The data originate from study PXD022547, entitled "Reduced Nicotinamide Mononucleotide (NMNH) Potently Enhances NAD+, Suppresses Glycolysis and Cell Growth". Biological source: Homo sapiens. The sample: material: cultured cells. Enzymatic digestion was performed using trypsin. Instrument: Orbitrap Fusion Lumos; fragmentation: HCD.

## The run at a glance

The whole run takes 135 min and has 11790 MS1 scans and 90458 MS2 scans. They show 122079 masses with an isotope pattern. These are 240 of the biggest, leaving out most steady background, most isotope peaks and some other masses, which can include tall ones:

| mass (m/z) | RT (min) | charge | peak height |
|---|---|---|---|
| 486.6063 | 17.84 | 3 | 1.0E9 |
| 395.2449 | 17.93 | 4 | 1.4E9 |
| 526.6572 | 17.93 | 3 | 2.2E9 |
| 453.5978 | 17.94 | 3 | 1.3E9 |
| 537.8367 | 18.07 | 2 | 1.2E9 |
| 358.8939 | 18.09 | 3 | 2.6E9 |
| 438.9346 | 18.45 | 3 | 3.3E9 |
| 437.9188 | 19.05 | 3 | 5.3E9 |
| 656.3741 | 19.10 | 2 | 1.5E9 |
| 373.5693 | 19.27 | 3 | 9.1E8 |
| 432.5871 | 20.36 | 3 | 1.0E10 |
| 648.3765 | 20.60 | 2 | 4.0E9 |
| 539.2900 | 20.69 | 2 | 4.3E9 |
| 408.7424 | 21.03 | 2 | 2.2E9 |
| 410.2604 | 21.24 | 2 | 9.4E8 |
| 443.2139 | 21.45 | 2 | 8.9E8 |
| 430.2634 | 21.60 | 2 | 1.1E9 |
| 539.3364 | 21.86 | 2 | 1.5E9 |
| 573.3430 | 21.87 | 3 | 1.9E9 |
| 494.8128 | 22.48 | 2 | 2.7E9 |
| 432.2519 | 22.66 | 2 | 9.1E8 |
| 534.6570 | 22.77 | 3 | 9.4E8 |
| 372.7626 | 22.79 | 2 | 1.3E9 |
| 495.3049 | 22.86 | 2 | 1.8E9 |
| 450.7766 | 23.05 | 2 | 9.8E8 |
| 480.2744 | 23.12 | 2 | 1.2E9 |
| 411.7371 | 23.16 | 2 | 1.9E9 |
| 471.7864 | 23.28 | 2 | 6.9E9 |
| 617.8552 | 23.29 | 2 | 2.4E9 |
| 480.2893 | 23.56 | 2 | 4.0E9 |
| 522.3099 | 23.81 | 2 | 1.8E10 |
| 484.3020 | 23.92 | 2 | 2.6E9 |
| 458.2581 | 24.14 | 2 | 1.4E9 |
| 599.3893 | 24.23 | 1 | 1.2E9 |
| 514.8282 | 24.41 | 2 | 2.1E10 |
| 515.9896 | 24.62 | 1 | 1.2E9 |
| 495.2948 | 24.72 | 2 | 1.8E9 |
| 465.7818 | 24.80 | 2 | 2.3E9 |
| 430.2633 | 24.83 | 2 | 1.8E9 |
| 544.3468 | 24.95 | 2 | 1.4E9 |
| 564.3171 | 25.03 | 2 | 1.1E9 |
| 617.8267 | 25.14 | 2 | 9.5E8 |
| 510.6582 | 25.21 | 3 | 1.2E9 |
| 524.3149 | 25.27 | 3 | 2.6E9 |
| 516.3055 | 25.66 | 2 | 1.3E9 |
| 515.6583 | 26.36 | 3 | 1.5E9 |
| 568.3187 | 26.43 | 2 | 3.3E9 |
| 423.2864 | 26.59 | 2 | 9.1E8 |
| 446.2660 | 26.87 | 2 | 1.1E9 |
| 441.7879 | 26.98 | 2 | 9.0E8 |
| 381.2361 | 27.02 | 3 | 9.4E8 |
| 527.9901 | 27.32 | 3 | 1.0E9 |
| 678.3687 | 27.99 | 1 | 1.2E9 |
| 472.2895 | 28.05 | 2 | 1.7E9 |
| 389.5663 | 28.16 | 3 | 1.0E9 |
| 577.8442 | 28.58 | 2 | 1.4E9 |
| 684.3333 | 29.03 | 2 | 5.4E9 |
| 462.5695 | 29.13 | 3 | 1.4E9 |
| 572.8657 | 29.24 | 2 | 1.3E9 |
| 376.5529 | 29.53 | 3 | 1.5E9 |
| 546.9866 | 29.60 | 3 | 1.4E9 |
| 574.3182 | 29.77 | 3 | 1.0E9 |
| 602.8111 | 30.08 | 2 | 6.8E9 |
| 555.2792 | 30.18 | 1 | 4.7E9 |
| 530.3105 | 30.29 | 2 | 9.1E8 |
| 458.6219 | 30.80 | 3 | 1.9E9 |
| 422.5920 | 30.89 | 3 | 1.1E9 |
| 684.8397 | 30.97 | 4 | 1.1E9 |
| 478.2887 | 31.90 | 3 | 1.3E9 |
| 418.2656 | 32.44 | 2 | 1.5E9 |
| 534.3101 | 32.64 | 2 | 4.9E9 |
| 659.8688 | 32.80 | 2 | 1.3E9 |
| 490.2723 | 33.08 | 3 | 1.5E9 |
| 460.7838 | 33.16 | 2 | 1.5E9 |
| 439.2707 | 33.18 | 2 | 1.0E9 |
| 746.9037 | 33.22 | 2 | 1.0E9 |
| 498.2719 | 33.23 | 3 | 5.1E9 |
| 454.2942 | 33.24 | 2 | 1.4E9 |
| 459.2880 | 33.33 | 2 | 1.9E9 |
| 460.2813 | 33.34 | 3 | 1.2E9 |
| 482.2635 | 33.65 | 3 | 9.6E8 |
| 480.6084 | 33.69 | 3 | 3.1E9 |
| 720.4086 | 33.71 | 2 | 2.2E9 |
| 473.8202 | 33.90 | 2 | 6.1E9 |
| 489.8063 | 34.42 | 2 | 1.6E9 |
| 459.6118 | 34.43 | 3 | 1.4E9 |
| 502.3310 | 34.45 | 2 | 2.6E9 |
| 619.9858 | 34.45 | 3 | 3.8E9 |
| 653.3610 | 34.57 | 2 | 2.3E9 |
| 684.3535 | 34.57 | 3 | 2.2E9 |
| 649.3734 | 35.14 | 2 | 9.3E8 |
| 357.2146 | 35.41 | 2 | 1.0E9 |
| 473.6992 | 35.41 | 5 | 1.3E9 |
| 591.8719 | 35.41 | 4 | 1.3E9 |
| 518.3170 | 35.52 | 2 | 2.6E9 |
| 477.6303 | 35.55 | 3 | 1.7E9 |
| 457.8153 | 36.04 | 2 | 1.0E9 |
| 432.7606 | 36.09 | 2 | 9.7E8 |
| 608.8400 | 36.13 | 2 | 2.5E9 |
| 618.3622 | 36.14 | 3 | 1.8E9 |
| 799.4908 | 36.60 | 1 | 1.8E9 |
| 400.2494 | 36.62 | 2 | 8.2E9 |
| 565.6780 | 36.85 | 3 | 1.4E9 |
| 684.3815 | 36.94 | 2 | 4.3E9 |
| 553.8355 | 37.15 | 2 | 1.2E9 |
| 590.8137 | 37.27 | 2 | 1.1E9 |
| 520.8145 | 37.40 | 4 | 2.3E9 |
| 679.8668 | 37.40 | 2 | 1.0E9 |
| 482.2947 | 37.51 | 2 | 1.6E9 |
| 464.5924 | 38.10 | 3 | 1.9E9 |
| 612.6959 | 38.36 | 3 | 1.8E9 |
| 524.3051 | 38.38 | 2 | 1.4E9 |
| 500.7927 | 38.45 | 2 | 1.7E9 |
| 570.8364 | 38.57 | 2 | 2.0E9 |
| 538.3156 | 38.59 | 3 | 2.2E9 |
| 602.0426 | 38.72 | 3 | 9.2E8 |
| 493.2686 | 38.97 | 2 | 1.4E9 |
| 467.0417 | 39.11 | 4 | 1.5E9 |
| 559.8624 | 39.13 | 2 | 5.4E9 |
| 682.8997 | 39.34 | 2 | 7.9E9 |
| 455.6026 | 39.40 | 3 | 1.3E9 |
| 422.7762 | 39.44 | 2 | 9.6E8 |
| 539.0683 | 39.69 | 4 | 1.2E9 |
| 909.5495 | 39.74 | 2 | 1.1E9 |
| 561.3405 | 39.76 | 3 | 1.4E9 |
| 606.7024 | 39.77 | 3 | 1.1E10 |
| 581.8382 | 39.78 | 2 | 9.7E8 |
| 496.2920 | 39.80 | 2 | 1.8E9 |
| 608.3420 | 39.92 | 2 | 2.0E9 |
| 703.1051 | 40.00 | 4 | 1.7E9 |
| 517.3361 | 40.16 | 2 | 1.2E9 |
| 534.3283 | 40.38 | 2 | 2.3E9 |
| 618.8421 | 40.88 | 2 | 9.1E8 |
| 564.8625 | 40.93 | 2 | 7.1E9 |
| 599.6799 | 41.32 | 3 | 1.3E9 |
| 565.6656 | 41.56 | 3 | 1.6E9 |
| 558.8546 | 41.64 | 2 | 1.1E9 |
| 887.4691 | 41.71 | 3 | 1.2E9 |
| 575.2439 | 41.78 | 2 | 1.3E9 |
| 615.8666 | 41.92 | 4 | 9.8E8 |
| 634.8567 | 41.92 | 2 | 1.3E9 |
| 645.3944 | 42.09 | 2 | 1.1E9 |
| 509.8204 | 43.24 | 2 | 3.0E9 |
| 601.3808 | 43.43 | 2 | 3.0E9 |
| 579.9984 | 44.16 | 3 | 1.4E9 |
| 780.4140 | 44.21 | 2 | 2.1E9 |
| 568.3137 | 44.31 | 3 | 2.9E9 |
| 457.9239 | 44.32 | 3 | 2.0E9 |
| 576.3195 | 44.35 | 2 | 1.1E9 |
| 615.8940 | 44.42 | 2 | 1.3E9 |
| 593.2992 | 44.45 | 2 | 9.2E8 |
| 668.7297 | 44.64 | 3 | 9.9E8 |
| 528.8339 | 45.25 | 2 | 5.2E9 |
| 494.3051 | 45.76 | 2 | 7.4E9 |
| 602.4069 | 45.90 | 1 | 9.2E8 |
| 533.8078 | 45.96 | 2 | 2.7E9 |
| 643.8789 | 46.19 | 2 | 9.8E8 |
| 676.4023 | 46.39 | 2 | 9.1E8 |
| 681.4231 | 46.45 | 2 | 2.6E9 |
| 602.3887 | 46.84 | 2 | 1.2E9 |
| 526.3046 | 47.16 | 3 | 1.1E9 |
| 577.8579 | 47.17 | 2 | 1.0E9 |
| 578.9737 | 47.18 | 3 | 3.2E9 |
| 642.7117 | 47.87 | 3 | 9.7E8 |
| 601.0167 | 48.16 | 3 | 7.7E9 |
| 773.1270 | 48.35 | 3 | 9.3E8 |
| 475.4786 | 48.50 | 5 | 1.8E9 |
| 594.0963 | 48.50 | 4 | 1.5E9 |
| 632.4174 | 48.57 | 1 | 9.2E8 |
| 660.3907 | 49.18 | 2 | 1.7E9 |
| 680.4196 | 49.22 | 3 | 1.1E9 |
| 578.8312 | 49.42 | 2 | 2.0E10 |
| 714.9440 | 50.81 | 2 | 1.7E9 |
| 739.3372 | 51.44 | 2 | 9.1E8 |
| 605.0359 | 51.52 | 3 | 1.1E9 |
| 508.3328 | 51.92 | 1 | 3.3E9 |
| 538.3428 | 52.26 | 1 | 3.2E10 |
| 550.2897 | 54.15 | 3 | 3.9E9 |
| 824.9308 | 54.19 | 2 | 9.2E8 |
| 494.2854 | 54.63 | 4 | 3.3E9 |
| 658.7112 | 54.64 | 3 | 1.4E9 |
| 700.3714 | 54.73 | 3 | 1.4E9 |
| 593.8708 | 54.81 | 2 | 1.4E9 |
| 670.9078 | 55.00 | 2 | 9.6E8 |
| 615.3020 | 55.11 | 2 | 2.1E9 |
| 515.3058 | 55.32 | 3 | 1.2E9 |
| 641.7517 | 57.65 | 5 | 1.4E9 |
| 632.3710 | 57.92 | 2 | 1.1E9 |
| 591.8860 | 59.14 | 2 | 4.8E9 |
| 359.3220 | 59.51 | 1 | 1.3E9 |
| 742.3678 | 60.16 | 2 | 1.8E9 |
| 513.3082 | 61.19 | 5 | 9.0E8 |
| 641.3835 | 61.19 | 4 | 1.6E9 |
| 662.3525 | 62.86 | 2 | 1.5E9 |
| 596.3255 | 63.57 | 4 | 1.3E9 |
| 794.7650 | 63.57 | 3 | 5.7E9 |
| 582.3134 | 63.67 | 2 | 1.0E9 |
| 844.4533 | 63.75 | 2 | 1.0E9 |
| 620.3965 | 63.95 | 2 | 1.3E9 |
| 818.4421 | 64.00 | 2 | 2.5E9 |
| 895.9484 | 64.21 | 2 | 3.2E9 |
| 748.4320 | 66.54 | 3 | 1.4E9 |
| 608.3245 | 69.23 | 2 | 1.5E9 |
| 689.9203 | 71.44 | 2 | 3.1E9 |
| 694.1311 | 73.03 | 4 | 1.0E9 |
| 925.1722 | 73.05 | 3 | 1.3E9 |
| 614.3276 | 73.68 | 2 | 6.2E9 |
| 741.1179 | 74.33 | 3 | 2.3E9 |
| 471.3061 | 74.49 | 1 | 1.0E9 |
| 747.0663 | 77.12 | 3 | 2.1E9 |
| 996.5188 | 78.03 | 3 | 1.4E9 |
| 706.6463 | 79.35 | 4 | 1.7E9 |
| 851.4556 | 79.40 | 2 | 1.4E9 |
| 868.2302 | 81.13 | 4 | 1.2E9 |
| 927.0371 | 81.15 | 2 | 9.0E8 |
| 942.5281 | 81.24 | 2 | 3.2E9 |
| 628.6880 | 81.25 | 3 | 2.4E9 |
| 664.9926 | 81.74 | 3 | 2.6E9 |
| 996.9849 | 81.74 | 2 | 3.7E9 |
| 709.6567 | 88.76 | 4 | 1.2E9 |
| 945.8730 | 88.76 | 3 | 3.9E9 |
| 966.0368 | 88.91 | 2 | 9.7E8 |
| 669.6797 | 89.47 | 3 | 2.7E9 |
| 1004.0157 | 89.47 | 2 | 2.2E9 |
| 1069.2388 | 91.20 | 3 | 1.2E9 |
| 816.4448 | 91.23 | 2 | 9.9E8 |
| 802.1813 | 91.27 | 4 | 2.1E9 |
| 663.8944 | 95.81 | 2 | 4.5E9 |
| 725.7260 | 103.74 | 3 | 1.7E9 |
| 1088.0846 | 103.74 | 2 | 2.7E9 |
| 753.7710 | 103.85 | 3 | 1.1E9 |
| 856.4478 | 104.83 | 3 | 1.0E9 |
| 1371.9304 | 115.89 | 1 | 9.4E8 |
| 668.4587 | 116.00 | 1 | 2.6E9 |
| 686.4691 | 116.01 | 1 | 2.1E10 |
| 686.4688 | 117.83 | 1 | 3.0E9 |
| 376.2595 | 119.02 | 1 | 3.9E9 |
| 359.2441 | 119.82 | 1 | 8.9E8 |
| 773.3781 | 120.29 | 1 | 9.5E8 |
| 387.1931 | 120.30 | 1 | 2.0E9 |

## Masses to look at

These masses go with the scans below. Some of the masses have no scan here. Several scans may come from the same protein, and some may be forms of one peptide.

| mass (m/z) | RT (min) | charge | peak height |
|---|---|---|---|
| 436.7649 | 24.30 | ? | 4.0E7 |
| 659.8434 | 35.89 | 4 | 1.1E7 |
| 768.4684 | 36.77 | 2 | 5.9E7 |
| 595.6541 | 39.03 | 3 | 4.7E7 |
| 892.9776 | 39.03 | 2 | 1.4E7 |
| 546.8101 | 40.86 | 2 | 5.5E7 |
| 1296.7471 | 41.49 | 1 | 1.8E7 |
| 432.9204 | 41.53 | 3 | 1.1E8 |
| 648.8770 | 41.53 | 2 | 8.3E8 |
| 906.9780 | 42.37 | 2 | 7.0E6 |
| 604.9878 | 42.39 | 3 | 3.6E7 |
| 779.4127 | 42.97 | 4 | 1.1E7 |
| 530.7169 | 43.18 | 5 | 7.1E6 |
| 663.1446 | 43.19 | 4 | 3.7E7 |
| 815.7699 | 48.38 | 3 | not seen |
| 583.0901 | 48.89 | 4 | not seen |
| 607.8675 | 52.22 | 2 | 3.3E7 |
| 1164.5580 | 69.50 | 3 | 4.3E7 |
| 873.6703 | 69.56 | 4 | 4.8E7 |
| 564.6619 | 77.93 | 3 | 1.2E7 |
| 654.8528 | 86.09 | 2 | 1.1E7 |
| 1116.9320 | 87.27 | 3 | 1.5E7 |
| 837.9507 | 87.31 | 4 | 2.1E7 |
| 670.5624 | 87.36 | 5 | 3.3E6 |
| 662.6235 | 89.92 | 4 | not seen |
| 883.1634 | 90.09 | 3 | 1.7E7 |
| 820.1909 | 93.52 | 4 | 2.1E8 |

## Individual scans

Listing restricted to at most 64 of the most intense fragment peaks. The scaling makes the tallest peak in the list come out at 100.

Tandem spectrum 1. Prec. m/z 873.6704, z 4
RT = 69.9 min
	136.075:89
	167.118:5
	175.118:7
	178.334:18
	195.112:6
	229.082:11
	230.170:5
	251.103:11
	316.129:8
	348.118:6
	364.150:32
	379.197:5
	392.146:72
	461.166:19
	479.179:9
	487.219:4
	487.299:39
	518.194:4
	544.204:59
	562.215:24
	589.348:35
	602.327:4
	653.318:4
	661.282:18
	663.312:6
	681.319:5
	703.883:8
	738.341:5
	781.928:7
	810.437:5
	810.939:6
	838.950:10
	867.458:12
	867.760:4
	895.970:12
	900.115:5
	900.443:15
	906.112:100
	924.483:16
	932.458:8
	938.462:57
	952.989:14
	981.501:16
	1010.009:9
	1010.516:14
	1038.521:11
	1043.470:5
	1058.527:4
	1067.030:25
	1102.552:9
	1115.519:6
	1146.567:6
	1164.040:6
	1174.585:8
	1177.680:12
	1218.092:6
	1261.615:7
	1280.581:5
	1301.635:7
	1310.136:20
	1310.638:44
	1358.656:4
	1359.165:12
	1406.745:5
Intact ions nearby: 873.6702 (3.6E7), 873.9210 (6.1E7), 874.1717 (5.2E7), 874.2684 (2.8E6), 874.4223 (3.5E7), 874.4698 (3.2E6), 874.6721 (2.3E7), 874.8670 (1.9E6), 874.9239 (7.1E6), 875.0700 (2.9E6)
Call: [Acetyl]-ADYSTVPPPSSGSAGGGGGGGGGGGVNDAFK[TMT6plex]DALQR [confident]
Matched peaks: Y immonium (136.075), PP-CO internal (167.118), y1 (175.118), PP internal (195.112), b2 (229.082), tag ion (230.170), YS internal (251.103), a3 (364.150), PPPS internal (379.197), b3 (392.146), b4-H2O (461.166), b4 (479.179), y4 (487.299), b5-H2O (562.215), y8²⁺ (589.348), y5 (602.327), b6-H2O (661.282), y10²⁺ (703.883), y12²⁺ (781.928), y13²⁺ (810.437), y13²⁺+i (810.939), y14²⁺ (838.950), y15²⁺ (867.458), y16²⁺ (895.970), y29³⁺ (906.112), y17²⁺ (924.483), y30³⁺ (938.462), y18²⁺ (952.989), y19²⁺ (981.501), y20²⁺ (1010.009), y20²⁺+i (1010.516), y21²⁺ (1038.521), y22-NH3²⁺ (1058.527), y22²⁺ (1067.030), y23²⁺ (1102.552), y25²⁺ (1174.585), y8 (1177.680), y26²⁺ (1218.092), y27²⁺ (1261.615), y28-NH3²⁺ (1301.635), y28²⁺ (1310.136), y28²⁺+i (1310.638), y29²⁺ (1358.656), y29²⁺+i (1359.165), y10 (1406.745)

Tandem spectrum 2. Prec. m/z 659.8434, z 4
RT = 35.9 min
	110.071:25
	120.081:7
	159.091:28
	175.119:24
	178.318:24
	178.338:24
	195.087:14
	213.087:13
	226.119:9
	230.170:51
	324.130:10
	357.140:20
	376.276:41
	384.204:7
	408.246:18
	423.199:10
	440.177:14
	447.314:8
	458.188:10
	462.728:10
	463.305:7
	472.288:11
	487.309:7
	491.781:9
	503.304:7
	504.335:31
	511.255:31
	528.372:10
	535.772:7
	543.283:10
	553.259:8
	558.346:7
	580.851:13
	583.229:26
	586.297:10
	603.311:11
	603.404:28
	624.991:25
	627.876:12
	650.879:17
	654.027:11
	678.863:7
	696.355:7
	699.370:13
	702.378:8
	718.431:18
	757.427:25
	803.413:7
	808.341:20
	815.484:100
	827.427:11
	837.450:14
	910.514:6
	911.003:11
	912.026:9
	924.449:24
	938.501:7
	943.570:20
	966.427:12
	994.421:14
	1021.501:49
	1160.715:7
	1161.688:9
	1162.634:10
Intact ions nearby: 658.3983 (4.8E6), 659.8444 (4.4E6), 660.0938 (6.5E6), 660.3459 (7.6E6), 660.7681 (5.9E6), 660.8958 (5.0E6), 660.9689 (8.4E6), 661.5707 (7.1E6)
Call: K[TMT6plex]VAPQNDSFGTQLPPMHQQQR [leaning]; else [TMT6plex]-KVAPQNDSFGTQLPPMHQQQR [doubtful]
The site of the modification is ambiguous.
Matched peaks (top candidate): H immonium (110.071), F immonium (120.081), y1 (175.119), tag ion (230.170), y7²⁺ (462.728), b7²⁺ (491.781), y8²⁺ (511.255), b3 (528.372), b11-H2O²⁺ (678.863), y5 (696.355), y7 (924.449), y8 (1021.501)

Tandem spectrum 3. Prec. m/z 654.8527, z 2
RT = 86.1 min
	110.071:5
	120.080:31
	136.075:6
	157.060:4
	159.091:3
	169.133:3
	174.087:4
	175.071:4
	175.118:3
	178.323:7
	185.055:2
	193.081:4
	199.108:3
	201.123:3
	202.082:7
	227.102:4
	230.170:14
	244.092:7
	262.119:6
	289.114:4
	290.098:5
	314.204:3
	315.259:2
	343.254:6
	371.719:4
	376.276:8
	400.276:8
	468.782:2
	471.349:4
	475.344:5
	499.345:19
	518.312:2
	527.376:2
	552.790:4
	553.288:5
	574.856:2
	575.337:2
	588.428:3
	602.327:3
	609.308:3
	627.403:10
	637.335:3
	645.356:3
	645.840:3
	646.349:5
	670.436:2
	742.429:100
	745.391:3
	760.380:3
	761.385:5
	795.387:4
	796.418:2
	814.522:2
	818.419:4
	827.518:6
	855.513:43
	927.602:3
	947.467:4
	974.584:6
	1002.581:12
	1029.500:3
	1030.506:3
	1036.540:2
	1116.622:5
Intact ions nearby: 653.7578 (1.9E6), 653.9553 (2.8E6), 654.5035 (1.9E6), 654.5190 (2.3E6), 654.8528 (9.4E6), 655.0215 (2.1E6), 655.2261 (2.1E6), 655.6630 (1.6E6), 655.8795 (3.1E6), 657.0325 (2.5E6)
Call: [TMT6plex]-LGVQDLFNSS [confident]
Matched peaks: F immonium (120.080), NS-CO internal (174.087), y2-H2O (175.071), y2 (193.081), NS internal (202.082), tag ion (230.170), QD internal (244.092), FN internal (262.119), y3-H2O (289.114), y3-NH3 (290.098), a1 (315.259), b1 (343.254), b2 (400.276), a3 (471.349), b3 (499.345), b4 (627.403), b5 (742.429), a6 (827.518), b6 (855.513), a7 (974.584), b7 (1002.581), b8 (1116.622)

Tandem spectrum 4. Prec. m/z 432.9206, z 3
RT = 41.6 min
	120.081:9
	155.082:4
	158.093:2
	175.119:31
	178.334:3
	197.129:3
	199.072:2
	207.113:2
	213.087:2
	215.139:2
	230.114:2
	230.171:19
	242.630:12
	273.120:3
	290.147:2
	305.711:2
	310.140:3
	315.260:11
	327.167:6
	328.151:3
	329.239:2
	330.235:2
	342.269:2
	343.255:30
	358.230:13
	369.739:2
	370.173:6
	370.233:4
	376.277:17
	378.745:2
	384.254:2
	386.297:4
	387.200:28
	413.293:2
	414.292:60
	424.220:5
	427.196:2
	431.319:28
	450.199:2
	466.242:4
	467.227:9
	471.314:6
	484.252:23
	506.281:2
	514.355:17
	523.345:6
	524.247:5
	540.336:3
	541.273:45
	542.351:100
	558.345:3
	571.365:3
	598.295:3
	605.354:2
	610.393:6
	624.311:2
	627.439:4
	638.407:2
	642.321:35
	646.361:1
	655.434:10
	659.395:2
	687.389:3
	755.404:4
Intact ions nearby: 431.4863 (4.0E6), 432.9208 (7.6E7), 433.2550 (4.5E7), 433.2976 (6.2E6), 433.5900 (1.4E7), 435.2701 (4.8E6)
Call: [TMT6plex]-IAQITGPPDR [confident]
Matched peaks: GP internal (155.082), y1-NH3 (158.093), y1 (175.119), IT-H2O internal (197.129), PD internal (213.087), IT internal (215.139), tag ion (230.171), y4²⁺ (242.630), y2-NH3 (273.120), y2 (290.147), PPD internal (310.140), a1 (315.260), b1 (343.255), y3-NH3 (370.173), a2 (386.297), y3 (387.200), b2 (414.292), y4-H2O (466.242), y4-NH3 (467.227), y4 (484.252), a3 (514.355), y5-NH3 (524.247), y5 (541.273), b3 (542.351), y6-H2O (624.311), a4 (627.439), b4-NH3 (638.407), y6 (642.321), b4 (655.434), y7 (755.404)

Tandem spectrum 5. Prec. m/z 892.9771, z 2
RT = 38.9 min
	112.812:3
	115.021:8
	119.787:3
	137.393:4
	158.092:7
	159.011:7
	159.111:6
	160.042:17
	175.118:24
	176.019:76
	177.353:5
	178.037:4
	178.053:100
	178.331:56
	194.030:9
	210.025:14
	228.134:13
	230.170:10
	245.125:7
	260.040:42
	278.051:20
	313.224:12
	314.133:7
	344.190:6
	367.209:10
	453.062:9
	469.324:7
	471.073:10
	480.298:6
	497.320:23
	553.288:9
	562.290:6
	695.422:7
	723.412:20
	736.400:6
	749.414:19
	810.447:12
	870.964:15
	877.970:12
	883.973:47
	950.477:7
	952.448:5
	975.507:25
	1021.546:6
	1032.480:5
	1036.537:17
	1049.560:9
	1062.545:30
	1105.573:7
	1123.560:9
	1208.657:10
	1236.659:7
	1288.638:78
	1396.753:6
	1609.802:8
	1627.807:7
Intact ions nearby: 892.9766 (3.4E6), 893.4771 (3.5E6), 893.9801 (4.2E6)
Call: LGGLRPESPESLTSVSR [confident]
Matched peaks: y1-NH3 (158.092), y1 (175.118), b3 (228.134), y2-NH3 (245.125), PES internal (314.133), y3-NH3 (344.190), a5 (469.324), b5-NH3 (480.298), b5 (497.320), b11-H2O²⁺ (553.288), b11²⁺ (562.290), a7 (695.422), b7 (723.412), y7 (749.414), b8 (810.447), precursor-H2O²⁺ (883.973), y9 (975.507), b10 (1036.537), y10 (1062.545), b11-H2O (1105.573), b11 (1123.560), a12 (1208.657), b12 (1236.659), y12 (1288.638)

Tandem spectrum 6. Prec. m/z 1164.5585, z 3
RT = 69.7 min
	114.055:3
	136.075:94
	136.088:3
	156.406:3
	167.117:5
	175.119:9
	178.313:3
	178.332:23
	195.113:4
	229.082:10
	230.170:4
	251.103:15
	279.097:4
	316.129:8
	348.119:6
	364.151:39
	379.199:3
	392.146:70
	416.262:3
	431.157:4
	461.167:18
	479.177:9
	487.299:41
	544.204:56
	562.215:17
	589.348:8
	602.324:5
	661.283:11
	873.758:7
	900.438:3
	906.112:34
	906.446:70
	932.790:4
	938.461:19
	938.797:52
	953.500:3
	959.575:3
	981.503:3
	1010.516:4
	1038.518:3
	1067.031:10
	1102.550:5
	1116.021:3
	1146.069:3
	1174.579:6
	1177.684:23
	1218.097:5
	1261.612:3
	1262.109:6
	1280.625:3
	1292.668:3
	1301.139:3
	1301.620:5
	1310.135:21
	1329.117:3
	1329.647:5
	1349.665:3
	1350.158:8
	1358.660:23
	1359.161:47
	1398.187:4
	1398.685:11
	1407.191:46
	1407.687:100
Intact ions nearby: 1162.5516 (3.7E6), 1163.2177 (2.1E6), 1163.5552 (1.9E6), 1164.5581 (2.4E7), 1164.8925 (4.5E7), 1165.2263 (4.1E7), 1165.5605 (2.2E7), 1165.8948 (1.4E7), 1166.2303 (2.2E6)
Same neutral mass as scan 1, at another charge and at about the same time. The peaks in common include scan 1's y21²⁺, y22²⁺, y23²⁺, y25²⁺, y26²⁺, y27²⁺, y28²⁺ and y29²⁺.
Call: [Acetyl]-ADYSTVPPPSSGSAGGGGGGGGGGGVNDAFK[TMT6plex]DALQR [confident]
Matched peaks: b1 (114.055), Y immonium (136.075), PP-CO internal (167.117), y1 (175.119), PP internal (195.113), b2 (229.082), tag ion (230.170), YS internal (251.103), DY internal (279.097), a3 (364.151), PPPS internal (379.199), b3 (392.146), y3 (416.262), b4-H2O (461.167), b4 (479.177), y4 (487.299), b5-H2O (562.215), y8²⁺ (589.348), y5 (602.324), b6-H2O (661.283), y6 (959.575), y19²⁺ (981.503), y21²⁺ (1038.518), y22²⁺ (1067.031), y23²⁺ (1102.550), y24²⁺ (1146.069), y25²⁺ (1174.579), y8 (1177.684), y26²⁺ (1218.097), y27²⁺ (1261.612), y27²⁺+i (1262.109), y28-H2O²⁺ (1301.139), y28-NH3²⁺ (1301.620), y28²⁺ (1310.135), y29-H2O²⁺ (1349.665), y29-NH3²⁺ (1350.158), y29²⁺ (1358.660), y29²⁺+i (1359.161), y30-H2O²⁺ (1398.187), y30-NH3²⁺ (1398.685), y30²⁺ (1407.191), y30²⁺+i (1407.687)

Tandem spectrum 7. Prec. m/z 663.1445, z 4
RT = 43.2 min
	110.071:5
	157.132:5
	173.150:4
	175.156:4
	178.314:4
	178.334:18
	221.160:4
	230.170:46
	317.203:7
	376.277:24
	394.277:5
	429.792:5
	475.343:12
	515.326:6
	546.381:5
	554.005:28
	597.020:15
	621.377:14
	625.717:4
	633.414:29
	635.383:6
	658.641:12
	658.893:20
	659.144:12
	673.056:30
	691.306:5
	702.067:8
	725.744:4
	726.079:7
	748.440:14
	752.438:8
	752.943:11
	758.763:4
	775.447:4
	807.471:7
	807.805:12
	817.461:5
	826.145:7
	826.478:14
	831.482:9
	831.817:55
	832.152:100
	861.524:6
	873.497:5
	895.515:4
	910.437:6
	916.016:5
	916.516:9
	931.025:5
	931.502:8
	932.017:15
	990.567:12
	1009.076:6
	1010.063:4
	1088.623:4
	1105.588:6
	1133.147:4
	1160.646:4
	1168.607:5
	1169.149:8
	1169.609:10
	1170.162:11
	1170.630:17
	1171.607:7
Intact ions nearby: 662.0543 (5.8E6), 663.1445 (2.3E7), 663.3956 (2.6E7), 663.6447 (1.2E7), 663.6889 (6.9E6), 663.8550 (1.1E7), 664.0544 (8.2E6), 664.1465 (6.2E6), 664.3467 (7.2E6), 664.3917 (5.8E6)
Call: [TMT6plex]-SLK[TMT6plex]AGNASK[TMT6plex]DEIDSAVK[TMT6plex] [confident]
Matched peaks: tag ion (230.170), b1 (317.203), y1 (376.277), b3²⁺ (394.277), b4²⁺ (429.792), y2 (475.343), b6²⁺ (515.326), y3 (546.381), b10³⁺ (554.005), b11³⁺ (597.020), y4 (633.414), precursor-H2O⁴⁺ (658.641), precursor-NH3⁴⁺ (658.893), precursor-NH3⁴⁺+i (659.144), b13³⁺ (673.056), b14³⁺ (702.067), b15³⁺ (725.744), b15³⁺+i (726.079), y5 (748.440), b16³⁺ (758.763), y10²⁺ (775.447), y6 (861.524), y14²⁺ (932.017), y7 (990.567), b13²⁺ (1009.076), y8 (1105.588)

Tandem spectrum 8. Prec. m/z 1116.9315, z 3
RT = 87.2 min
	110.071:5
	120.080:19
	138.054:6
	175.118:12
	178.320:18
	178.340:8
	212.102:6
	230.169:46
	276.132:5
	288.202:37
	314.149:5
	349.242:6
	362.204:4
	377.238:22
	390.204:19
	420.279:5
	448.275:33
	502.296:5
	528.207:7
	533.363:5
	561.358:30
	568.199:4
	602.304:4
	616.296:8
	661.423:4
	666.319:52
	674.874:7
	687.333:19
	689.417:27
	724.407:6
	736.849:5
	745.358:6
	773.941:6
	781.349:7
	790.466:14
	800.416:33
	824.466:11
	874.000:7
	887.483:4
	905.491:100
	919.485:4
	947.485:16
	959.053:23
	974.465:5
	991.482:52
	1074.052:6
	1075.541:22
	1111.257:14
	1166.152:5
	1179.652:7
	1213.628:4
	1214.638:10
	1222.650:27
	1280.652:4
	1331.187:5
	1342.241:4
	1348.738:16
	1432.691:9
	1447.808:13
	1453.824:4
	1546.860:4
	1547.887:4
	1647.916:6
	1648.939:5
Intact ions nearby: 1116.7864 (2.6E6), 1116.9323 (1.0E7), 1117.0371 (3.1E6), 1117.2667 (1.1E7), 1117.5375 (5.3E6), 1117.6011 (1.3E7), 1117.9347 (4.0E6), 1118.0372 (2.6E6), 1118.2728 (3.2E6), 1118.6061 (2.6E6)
Call: [TMT6plex]-FAIQTDPNSNDGLVTVVK[TMT6plex]PIDFETNR [confident]
Matched peaks: F immonium (120.080), y1 (175.118), PN internal (212.102), tag ion (230.169), a1 (349.242), b1 (377.238), a2 (420.279), b2 (448.275), PNSND internal (528.207), a3 (533.363), b3 (561.358), a4 (661.423), y5 (666.319), y9²⁺ (674.874), b4 (689.417), y10²⁺ (724.407), y11²⁺ (773.941), y6 (781.349), b5 (790.466), y12²⁺ (824.466), y13²⁺ (874.000), b6-H2O (887.483), b6 (905.491), y15²⁺ (959.053), y8 (991.482), precursor-NH3³⁺ (1111.257), b18²⁺ (1179.652), y20²⁺ (1222.650), b21²⁺ (1342.241), y9 (1348.738), b11 (1432.691), y10 (1447.808), y12 (1647.916)

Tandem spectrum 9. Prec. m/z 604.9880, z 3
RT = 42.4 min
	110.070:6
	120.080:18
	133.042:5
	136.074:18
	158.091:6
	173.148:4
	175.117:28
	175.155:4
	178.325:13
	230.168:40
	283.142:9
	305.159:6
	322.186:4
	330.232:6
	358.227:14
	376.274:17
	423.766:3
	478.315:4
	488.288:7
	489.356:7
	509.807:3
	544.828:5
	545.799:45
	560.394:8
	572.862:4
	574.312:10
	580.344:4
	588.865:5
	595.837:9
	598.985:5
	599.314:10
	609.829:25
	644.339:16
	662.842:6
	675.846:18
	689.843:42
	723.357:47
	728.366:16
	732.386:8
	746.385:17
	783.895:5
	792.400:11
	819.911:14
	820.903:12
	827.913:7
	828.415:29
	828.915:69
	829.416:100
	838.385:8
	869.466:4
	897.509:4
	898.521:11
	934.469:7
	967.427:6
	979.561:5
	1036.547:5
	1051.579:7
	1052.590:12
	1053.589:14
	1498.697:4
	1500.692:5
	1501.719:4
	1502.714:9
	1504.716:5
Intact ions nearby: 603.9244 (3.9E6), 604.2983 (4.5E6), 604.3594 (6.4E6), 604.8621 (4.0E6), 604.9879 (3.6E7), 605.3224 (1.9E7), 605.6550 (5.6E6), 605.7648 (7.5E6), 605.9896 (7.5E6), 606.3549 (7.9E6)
Call: [TMT6plex]-QMK[TMT6plex]EDGAC[Carbamidomethyl]LFR [confident]
Matched peaks: F immonium (120.080), C(cam) immonium (133.042), y1-NH3 (158.091), y1 (175.117), tag ion (230.168), y2-NH3 (305.159), y2 (322.186), a1 (330.232), b1 (358.227), b3²⁺ (423.766), b4²⁺ (488.288), b5²⁺ (545.799), b6²⁺ (574.312), precursor-H2O³⁺ (598.985), precursor-NH3³⁺ (599.314), b7²⁺ (609.829), y9²⁺ (662.842), b8²⁺ (689.843), y6 (723.357), y10²⁺ (728.366), b9²⁺ (746.385), b10²⁺ (819.911), y7 (838.385), y8 (967.427)

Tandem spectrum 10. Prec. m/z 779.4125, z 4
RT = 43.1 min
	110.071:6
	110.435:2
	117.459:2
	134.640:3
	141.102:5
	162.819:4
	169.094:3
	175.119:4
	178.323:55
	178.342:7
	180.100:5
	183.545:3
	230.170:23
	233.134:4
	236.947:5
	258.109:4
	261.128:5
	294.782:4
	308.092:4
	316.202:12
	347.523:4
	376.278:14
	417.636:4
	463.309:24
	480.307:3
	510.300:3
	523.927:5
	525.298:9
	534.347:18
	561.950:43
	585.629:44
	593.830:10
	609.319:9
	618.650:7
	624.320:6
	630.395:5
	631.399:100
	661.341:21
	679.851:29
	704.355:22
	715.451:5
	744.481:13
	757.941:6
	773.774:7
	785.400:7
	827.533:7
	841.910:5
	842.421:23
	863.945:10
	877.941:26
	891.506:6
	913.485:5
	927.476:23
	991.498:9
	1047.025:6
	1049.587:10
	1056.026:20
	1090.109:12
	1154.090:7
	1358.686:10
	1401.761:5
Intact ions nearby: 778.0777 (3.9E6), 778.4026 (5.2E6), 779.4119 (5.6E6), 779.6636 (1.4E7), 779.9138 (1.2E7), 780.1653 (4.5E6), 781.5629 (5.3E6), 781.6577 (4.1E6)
Call: [TMT6plex]-GRPAPGFHHGDGPGNAVQEIM[Oxidation]IPASK[TMT6plex] [confident]
Matched peaks: H immonium (110.071), tag ion (230.170), IM[Oxidation]-CO internal (233.134), QE internal (258.109), IM[Oxidation] internal (261.128), y4²⁺ (316.202), y1 (376.278), y2 (463.309), b8²⁺ (525.298), y3 (534.347), b15³⁺ (561.950), b16³⁺ (585.629), b9²⁺ (593.830), b17³⁺ (618.650), y4 (631.399), b18³⁺ (661.341), b11²⁺ (679.851), b19³⁺ (704.355), y5 (744.481), b14²⁺ (785.400), b15²⁺ (842.421), b16²⁺ (877.941), b17²⁺ (927.476), b18²⁺ (991.498), b19-H2O²⁺ (1047.025), b8 (1049.587), b19²⁺ (1056.026), b11 (1358.686)

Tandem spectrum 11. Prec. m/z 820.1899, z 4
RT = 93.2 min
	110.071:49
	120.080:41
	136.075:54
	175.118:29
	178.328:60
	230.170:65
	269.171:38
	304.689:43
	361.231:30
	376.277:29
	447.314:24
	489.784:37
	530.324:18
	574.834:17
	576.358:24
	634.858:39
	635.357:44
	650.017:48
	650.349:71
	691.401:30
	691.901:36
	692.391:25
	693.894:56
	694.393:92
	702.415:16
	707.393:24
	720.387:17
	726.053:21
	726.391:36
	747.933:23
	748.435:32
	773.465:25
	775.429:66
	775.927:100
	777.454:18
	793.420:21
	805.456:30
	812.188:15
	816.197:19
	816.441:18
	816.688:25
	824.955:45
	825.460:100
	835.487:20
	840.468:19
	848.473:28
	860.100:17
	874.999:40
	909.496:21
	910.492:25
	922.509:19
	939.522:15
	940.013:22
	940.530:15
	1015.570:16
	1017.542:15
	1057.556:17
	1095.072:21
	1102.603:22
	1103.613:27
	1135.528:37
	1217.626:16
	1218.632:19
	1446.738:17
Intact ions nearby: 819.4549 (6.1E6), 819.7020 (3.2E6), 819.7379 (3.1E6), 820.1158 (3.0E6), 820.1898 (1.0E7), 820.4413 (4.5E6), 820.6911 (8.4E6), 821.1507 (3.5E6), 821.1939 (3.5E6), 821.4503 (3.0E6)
Call: [TMT6plex]-ATRPEELLELLGGSHDLDSNQAAMVLIR [fairly confident]
Matched peaks: H immonium (110.071), y1 (175.118), tag ion (230.170), b9²⁺ (634.858), b9²⁺+i (635.357), b16³⁺ (650.017), b16³⁺+i (650.349), b10²⁺ (691.401), b10²⁺+i (691.901), b18³⁺ (726.053), b18³⁺+i (726.391), b11²⁺ (747.933), b11²⁺+i (748.435), y7 (773.465), b14²⁺ (848.473), y9 (1015.570), y10 (1102.603), y10+i (1103.613), y11 (1217.626), y11+i (1218.632)

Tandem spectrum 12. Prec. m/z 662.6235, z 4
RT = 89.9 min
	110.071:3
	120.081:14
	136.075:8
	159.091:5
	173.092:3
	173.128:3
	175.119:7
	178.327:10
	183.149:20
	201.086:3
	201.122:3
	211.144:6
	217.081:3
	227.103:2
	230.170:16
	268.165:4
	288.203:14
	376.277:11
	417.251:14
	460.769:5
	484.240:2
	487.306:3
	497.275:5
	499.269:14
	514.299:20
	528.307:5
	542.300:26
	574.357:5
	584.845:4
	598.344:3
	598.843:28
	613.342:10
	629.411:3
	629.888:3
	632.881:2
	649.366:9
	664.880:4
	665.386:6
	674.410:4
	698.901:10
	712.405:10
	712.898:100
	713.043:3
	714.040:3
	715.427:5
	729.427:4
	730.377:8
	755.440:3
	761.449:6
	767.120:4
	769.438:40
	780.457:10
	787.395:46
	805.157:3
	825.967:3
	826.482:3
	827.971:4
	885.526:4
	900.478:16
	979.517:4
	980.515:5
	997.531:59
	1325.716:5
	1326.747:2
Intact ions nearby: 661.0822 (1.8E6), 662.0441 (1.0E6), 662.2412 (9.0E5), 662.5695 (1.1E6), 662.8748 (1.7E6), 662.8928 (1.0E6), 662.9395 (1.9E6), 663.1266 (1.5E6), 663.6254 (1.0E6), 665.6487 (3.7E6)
Call: [TMT6plex]-MK[TMT6plex]DSYIEVLLPLGSEPELR [confident]
Matched peaks: Y immonium (136.075), y1 (175.119), LP-CO internal (183.149), LP internal (211.144), SE internal (217.081), EP internal (227.103), tag ion (230.170), PLG internal (268.165), y2 (288.203), b4²⁺ (460.769), PLGSE internal (484.240), y4-NH3 (497.275), y9²⁺ (499.269), y4 (514.299), b5²⁺ (542.300), b6²⁺ (598.843), b8²⁺ (712.898), y6 (730.377), b9²⁺ (769.438), y7 (787.395), y8 (900.478), y9-H2O (979.517), y9 (997.531), b7 (1325.716)

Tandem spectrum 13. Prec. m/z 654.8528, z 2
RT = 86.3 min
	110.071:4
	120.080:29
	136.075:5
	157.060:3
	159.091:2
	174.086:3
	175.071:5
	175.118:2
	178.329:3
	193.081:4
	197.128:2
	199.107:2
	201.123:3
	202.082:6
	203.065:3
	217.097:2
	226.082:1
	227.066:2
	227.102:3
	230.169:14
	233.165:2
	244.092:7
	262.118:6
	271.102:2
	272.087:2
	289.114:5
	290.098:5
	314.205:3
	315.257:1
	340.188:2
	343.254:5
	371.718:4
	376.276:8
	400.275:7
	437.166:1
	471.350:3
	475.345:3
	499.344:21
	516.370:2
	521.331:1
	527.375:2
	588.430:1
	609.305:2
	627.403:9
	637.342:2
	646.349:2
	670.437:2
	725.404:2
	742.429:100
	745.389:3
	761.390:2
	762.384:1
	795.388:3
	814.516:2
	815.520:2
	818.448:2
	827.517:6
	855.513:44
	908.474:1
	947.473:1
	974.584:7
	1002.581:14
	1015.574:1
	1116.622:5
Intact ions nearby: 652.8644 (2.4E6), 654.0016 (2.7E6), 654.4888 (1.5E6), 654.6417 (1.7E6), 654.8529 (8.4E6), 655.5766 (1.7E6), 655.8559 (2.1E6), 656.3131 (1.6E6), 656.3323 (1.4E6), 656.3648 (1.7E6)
Same precursor as scan 3 and at about the same time. The peaks in common include that scan's b2, b3, b4, b5, b6, b7, b8 and y2.
Call: [TMT6plex]-LGVQDLFNSS [confident]
Matched peaks: F immonium (120.080), NS-CO internal (174.086), y2-H2O (175.071), y2 (193.081), NS internal (202.082), tag ion (230.169), QD internal (244.092), FN internal (262.118), y3-H2O (289.114), y3-NH3 (290.098), a1 (315.257), b1 (343.254), b2 (400.275), y4-NH3 (437.166), a3 (471.350), b3 (499.344), b4 (627.403), b5-NH3 (725.404), b5 (742.429), a6 (827.517), b6 (855.513), a7 (974.584), b7 (1002.581), b8 (1116.622)

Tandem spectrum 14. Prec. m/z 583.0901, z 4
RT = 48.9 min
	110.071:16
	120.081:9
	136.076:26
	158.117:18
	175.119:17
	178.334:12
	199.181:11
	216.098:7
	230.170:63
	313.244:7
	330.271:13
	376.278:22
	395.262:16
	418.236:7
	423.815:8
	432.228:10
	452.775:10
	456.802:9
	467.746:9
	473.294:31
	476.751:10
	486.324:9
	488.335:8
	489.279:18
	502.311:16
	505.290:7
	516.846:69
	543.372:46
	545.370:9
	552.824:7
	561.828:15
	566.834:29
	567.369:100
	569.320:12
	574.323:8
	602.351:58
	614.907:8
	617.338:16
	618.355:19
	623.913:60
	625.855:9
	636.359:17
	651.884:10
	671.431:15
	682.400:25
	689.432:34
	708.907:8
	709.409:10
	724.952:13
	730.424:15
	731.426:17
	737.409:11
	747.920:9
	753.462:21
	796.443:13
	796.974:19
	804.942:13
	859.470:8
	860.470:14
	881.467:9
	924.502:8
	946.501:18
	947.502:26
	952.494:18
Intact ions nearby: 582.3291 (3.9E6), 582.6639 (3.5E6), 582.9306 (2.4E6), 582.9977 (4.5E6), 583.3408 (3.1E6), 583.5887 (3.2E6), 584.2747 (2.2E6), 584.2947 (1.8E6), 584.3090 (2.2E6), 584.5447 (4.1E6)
Call: K[TMT6plex]DYTSGAMLTGELK[TMT6plex]K[TMT6plex] [confident]
Matched peaks: Y immonium (136.076), SGA internal (216.098), tag ion (230.170), a1 (330.271), y1 (376.278), y3²⁺ (423.815), b6-H2O²⁺ (432.228), b7-H2O²⁺ (467.746), b2 (473.294), b7²⁺ (476.751), y4²⁺ (488.335), y5²⁺ (516.846), y6²⁺ (567.369), y7-H2O²⁺ (614.907), b3-H2O (618.355), y7²⁺ (623.913), b3 (636.359), y8²⁺ (689.432), a4 (709.409), y9²⁺ (724.952), b4 (737.409), y10²⁺ (753.462), y11²⁺ (796.974), b6 (881.467), a7 (924.502), b7 (952.494)

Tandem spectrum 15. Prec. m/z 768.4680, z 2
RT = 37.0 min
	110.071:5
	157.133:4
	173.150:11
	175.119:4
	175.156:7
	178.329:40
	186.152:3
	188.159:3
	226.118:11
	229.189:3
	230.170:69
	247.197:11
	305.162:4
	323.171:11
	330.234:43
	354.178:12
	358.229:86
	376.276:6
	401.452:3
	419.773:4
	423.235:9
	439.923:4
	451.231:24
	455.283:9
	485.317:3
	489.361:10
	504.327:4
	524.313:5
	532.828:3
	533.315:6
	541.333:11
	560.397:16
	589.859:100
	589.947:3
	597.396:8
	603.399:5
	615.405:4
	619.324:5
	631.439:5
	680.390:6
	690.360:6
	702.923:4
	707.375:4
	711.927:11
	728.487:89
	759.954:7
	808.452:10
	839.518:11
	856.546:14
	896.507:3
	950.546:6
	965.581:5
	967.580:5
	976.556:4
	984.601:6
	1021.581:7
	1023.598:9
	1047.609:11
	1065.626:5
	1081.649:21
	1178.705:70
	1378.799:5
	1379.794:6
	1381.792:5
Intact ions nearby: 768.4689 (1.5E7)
Call: [TMT6plex]-QPPQQPAAK[TMT6plex]I [confident]
Matched peaks: PQ internal (226.118), tag ion (230.170), PPQ internal (323.171), a1 (330.234), PQQ internal (354.178), b1 (358.229), PPQQ internal (451.231), b2 (455.283), y2 (489.361), y8²⁺ (541.333), y3 (560.397), y9²⁺ (589.859), PAAK[TMT6plex] internal (597.396), PPQQPA internal (619.324), y4 (631.439), b4 (680.390), b9²⁺ (702.923), y5 (728.487), precursor-NH3²⁺ (759.954), b5 (808.452), y6-NH3 (839.518), y6 (856.546), y7-NH3 (967.580), y7 (984.601), y8 (1081.649), y9 (1178.705)

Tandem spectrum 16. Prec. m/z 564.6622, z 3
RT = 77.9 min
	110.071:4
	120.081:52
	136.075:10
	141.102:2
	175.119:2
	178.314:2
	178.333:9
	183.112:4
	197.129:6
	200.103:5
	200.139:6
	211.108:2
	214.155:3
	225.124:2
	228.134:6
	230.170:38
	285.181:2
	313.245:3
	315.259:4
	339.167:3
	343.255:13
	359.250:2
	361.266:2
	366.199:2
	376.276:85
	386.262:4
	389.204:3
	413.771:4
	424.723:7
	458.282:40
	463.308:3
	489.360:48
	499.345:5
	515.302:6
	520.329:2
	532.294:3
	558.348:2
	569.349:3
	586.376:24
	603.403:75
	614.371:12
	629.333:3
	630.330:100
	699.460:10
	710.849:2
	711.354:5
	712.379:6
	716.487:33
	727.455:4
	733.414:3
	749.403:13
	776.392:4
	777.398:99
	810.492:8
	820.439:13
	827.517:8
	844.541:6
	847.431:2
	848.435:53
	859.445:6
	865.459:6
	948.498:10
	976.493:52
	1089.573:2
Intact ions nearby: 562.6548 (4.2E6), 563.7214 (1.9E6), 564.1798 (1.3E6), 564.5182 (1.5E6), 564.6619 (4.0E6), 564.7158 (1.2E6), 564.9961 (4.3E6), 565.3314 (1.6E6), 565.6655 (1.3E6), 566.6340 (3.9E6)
Call: [TMT6plex]-LN[Deamidated]GDFAQLNLK[TMT6plex] [confident]
Matched peaks: F immonium (120.081), AQ internal (200.103), LN-CO internal (200.139), LN internal (228.134), tag ion (230.170), a1 (315.259), b1 (343.255), y1-NH3 (359.250), y1 (376.276), b2 (458.282), y2 (489.360), b3 (515.302), y3-NH3 (586.376), y3 (603.403), b4 (630.330), y4-NH3 (699.460), y4 (716.487), a5 (749.403), b5 (777.398), a6 (820.439), y5-NH3 (827.517), y5 (844.541), b6 (848.435), a7 (948.498), b7 (976.493), b8 (1089.573)

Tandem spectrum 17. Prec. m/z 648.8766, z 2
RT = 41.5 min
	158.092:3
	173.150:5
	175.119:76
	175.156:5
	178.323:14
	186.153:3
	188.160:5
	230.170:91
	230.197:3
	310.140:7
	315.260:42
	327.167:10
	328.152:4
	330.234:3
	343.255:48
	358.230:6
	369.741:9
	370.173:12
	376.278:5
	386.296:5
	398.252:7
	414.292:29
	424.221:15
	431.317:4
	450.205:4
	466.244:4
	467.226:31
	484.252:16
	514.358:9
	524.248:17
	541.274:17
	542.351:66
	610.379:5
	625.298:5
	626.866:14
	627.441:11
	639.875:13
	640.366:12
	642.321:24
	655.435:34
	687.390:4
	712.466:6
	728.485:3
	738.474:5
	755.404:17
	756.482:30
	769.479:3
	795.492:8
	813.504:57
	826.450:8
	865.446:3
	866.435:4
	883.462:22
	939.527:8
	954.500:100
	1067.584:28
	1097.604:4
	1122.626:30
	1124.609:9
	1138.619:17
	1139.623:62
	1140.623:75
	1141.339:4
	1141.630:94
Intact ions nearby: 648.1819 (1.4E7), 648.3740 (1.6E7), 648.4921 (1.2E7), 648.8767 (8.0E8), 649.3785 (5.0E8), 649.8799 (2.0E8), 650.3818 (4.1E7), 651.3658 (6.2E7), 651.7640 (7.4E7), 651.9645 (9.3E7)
Same neutral mass as scan 4, at another charge and at about the same time. Shared peaks include scan 4's b2, b3, b4, y1, y4, y5, y6 and y7.
Call: [TMT6plex]-IAQITGPPDR [confident]
Matched peaks: y1-NH3 (158.092), y1 (175.119), tag ion (230.170), PPD internal (310.140), a1 (315.260), b1 (343.255), y3-NH3 (370.173), a2 (386.296), b2 (414.292), y4-H2O (466.244), y4-NH3 (467.226), y4 (484.252), a3 (514.358), y5-NH3 (524.248), y5 (541.274), b3 (542.351), y6-NH3 (625.298), a4 (627.441), precursor-H2O²⁺ (639.875), precursor-NH3²⁺ (640.366), y6 (642.321), b4 (655.435), a5 (728.485), b5-H2O (738.474), y7 (755.404), b5 (756.482), b6-H2O (795.492), b6 (813.504), y8-H2O (865.446), y8-NH3 (866.435), y8 (883.462), y9 (954.500)

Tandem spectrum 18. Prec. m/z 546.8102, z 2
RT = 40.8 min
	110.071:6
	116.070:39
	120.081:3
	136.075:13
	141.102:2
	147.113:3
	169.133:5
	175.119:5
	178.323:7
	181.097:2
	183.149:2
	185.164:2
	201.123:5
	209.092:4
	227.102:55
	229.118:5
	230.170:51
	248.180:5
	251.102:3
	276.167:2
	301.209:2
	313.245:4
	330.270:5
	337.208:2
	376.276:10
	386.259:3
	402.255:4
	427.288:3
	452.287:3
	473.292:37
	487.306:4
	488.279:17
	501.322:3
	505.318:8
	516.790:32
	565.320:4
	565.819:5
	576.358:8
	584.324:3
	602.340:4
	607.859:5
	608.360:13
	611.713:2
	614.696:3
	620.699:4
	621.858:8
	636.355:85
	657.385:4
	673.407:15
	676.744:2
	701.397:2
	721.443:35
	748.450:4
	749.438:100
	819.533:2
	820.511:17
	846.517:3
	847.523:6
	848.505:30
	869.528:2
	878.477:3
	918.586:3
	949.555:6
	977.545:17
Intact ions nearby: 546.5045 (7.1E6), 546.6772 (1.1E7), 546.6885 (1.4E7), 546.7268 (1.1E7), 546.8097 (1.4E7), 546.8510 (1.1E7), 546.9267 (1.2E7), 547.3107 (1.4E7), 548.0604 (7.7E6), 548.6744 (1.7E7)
Call: K[TMT6plex]DYLVEP [doubtful]
Matched peaks: y1 (116.070), Y immonium (136.075), VE-CO internal (201.123), y2-H2O (227.102), VE internal (229.118), tag ion (230.170), a1 (330.270), b2 (473.292), a3 (608.360), b3 (636.355), a4 (721.443), b4 (749.438), a5 (820.511), b5 (848.505), a6 (949.555), b6 (977.545)

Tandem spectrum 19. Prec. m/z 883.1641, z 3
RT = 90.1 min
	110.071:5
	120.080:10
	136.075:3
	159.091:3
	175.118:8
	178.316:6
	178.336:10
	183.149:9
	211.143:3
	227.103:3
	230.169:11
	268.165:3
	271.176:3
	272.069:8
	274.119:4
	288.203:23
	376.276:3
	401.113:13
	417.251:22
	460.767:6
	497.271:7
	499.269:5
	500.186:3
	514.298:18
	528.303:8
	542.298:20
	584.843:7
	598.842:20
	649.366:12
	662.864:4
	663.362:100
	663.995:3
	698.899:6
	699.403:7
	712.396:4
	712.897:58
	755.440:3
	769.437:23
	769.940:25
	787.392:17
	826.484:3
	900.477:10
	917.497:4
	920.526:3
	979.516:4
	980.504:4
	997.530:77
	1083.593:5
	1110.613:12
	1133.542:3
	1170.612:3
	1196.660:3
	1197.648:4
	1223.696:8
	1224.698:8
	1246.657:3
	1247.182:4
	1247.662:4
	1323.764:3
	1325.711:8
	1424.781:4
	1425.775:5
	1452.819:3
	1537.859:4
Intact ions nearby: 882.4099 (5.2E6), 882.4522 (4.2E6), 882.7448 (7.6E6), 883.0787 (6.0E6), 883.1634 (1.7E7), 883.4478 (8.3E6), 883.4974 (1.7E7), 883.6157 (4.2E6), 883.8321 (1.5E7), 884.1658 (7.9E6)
Same neutral mass as scan 12, at another charge and at about the same time. Recurring here: that scan's b9²⁺, y1, y2, y4, y7, y8, y9 and y9²⁺.
Call: [TMT6plex]-MK[TMT6plex]DSYIEVLLPLGSEPELR [confident]
Matched peaks: Y immonium (136.075), y1 (175.118), LP-CO internal (183.149), LP internal (211.143), EP internal (227.103), tag ion (230.169), PLG internal (268.165), y2-NH3 (271.176), y2 (288.203), b4²⁺ (460.767), y4-NH3 (497.271), y9²⁺ (499.269), y4 (514.298), b5²⁺ (542.298), b6²⁺ (598.842), b7²⁺ (663.362), b8²⁺ (712.897), b9²⁺ (769.437), b9²⁺+i (769.940), y7 (787.392), y8 (900.477), b4 (920.526), y9-H2O (979.516), y9-NH3 (980.504), y9 (997.530), b5 (1083.593), y10 (1110.613), y11 (1223.696), y11+i (1224.698), b7 (1325.711), b8 (1424.781), b8+i (1425.775), b9 (1537.859)

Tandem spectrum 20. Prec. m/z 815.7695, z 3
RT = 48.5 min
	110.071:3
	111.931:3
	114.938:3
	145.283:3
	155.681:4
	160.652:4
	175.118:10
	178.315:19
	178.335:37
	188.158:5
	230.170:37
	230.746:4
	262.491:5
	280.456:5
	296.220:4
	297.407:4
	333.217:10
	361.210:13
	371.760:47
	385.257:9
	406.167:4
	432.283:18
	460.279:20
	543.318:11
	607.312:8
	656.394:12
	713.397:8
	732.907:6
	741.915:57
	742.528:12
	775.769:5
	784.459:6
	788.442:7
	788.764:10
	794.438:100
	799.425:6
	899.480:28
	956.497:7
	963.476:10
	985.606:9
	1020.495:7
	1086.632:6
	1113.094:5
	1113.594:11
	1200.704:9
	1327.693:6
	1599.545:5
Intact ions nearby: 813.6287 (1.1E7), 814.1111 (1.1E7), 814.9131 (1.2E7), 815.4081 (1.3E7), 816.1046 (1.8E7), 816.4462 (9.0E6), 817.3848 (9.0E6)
Call: [TMT6plex]-MVM[Oxidation]IQDGPQNTGADK[TMT6plex]PLR [confident]
Matched peaks: y1 (175.118), tag ion (230.170), a1 (333.217), b1 (361.210), y4²⁺ (371.760), y3 (385.257), a2 (432.283), b2 (460.279), b3-CH4SO (543.318), b3 (607.312), y11²⁺ (713.397), y12-H2O²⁺ (732.907), y12²⁺ (741.915), y4 (742.528), b5-CH4SO (784.459), precursor-CH4SO³⁺ (794.438), y13²⁺ (799.425), b6-CH4SO (899.480), b6 (963.476), y7 (985.606), b7 (1020.495), y8 (1086.632), y9 (1200.704)

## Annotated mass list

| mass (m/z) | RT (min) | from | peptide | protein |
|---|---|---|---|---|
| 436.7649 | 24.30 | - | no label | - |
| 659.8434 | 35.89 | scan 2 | K[TMT6plex]VAPQNDSFGTQLPPMHQQQR (site uncertain) | a variant or close relative of FUBP1 |
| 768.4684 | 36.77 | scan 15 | [TMT6plex]-QPPQQPAAK[TMT6plex]I | CCDC86 |
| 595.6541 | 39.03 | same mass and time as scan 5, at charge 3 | LGGLRPESPESLTSVSR | CCDC86 |
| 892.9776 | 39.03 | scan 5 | LGGLRPESPESLTSVSR | CCDC86 |
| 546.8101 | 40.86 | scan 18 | K[TMT6plex]DYLVEP (only a guess) | ACOT9, if the peptide is right |
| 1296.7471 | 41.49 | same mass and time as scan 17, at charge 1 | [TMT6plex]-IAQITGPPDR | FUBP1 |
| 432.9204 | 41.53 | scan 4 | [TMT6plex]-IAQITGPPDR | FUBP1 |
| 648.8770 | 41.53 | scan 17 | [TMT6plex]-IAQITGPPDR | FUBP1 |
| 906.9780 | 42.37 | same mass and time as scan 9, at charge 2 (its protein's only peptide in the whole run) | [TMT6plex]-QMK[TMT6plex]EDGAC[Carbamidomethyl]LFR | OTUD5 (rests on one peptide) |
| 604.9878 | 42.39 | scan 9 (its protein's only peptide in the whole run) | [TMT6plex]-QMK[TMT6plex]EDGAC[Carbamidomethyl]LFR | OTUD5 (rests on one peptide) |
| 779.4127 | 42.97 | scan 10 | [TMT6plex]-GRPAPGFHHGDGPGNAVQEIM[Oxidation]IPASK[TMT6plex] | FUBP1 |
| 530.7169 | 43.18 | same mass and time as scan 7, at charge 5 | [TMT6plex]-SLK[TMT6plex]AGNASK[TMT6plex]DEIDSAVK[TMT6plex] | WARS1 |
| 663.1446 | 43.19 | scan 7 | [TMT6plex]-SLK[TMT6plex]AGNASK[TMT6plex]DEIDSAVK[TMT6plex] | WARS1 |
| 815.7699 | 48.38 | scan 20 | [TMT6plex]-MVM[Oxidation]IQDGPQNTGADK[TMT6plex]PLR | FUBP1 |
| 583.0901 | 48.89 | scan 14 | K[TMT6plex]DYTSGAMLTGELK[TMT6plex]K[TMT6plex] | WARS1 |
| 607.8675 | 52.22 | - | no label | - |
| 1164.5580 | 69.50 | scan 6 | [Acetyl]-ADYSTVPPPSSGSAGGGGGGGGGGGVNDAFK[TMT6plex]DALQR | FUBP1 |
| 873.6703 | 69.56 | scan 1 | [Acetyl]-ADYSTVPPPSSGSAGGGGGGGGGGGVNDAFK[TMT6plex]DALQR | FUBP1 |
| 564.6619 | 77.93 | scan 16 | [TMT6plex]-LN[Deamidated]GDFAQLNLK[TMT6plex] | CDH2 |
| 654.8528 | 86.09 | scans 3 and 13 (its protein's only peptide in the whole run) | [TMT6plex]-LGVQDLFNSS | SERPINB1 (rests on one peptide) |
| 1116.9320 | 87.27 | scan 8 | [TMT6plex]-FAIQTDPNSNDGLVTVVK[TMT6plex]PIDFETNR | CDH2 |
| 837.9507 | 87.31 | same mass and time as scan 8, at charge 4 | [TMT6plex]-FAIQTDPNSNDGLVTVVK[TMT6plex]PIDFETNR | CDH2 |
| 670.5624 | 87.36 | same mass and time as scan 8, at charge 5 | [TMT6plex]-FAIQTDPNSNDGLVTVVK[TMT6plex]PIDFETNR | CDH2 |
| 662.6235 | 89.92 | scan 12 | [TMT6plex]-MK[TMT6plex]DSYIEVLLPLGSEPELR | ACOT9 |
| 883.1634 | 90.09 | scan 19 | [TMT6plex]-MK[TMT6plex]DSYIEVLLPLGSEPELR | ACOT9 |
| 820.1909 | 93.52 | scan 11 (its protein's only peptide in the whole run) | [TMT6plex]-ATRPEELLELLGGSHDLDSNQAAMVLIR | TBRG4 (rests on one peptide) |

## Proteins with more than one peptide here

- Scans 1, 2, 4, 6, 10, 17 and 20: 5 peptides of Far upstream element-binding protein 1 (FUBP1, Q96AE4) or of its close relatives.
- Scans 5 and 15: 2 peptides of Coiled-coil domain-containing protein 86 (CCDC86, Q9H6F5). These scans cover residues 11-27 and 351-360 of its 360 residues.
- Scans 7 and 14: 2 peptides of Tryptophan--tRNA ligase, cytoplasmic (WARS1, P23381). These scans cover residues 25-41 and 418-432 of its 471 residues.
- Scans 8 and 16: 2 peptides of Cadherin-2 (CDH2, P19022). These scans cover residues 431-456 and 657-667 of its 906 residues.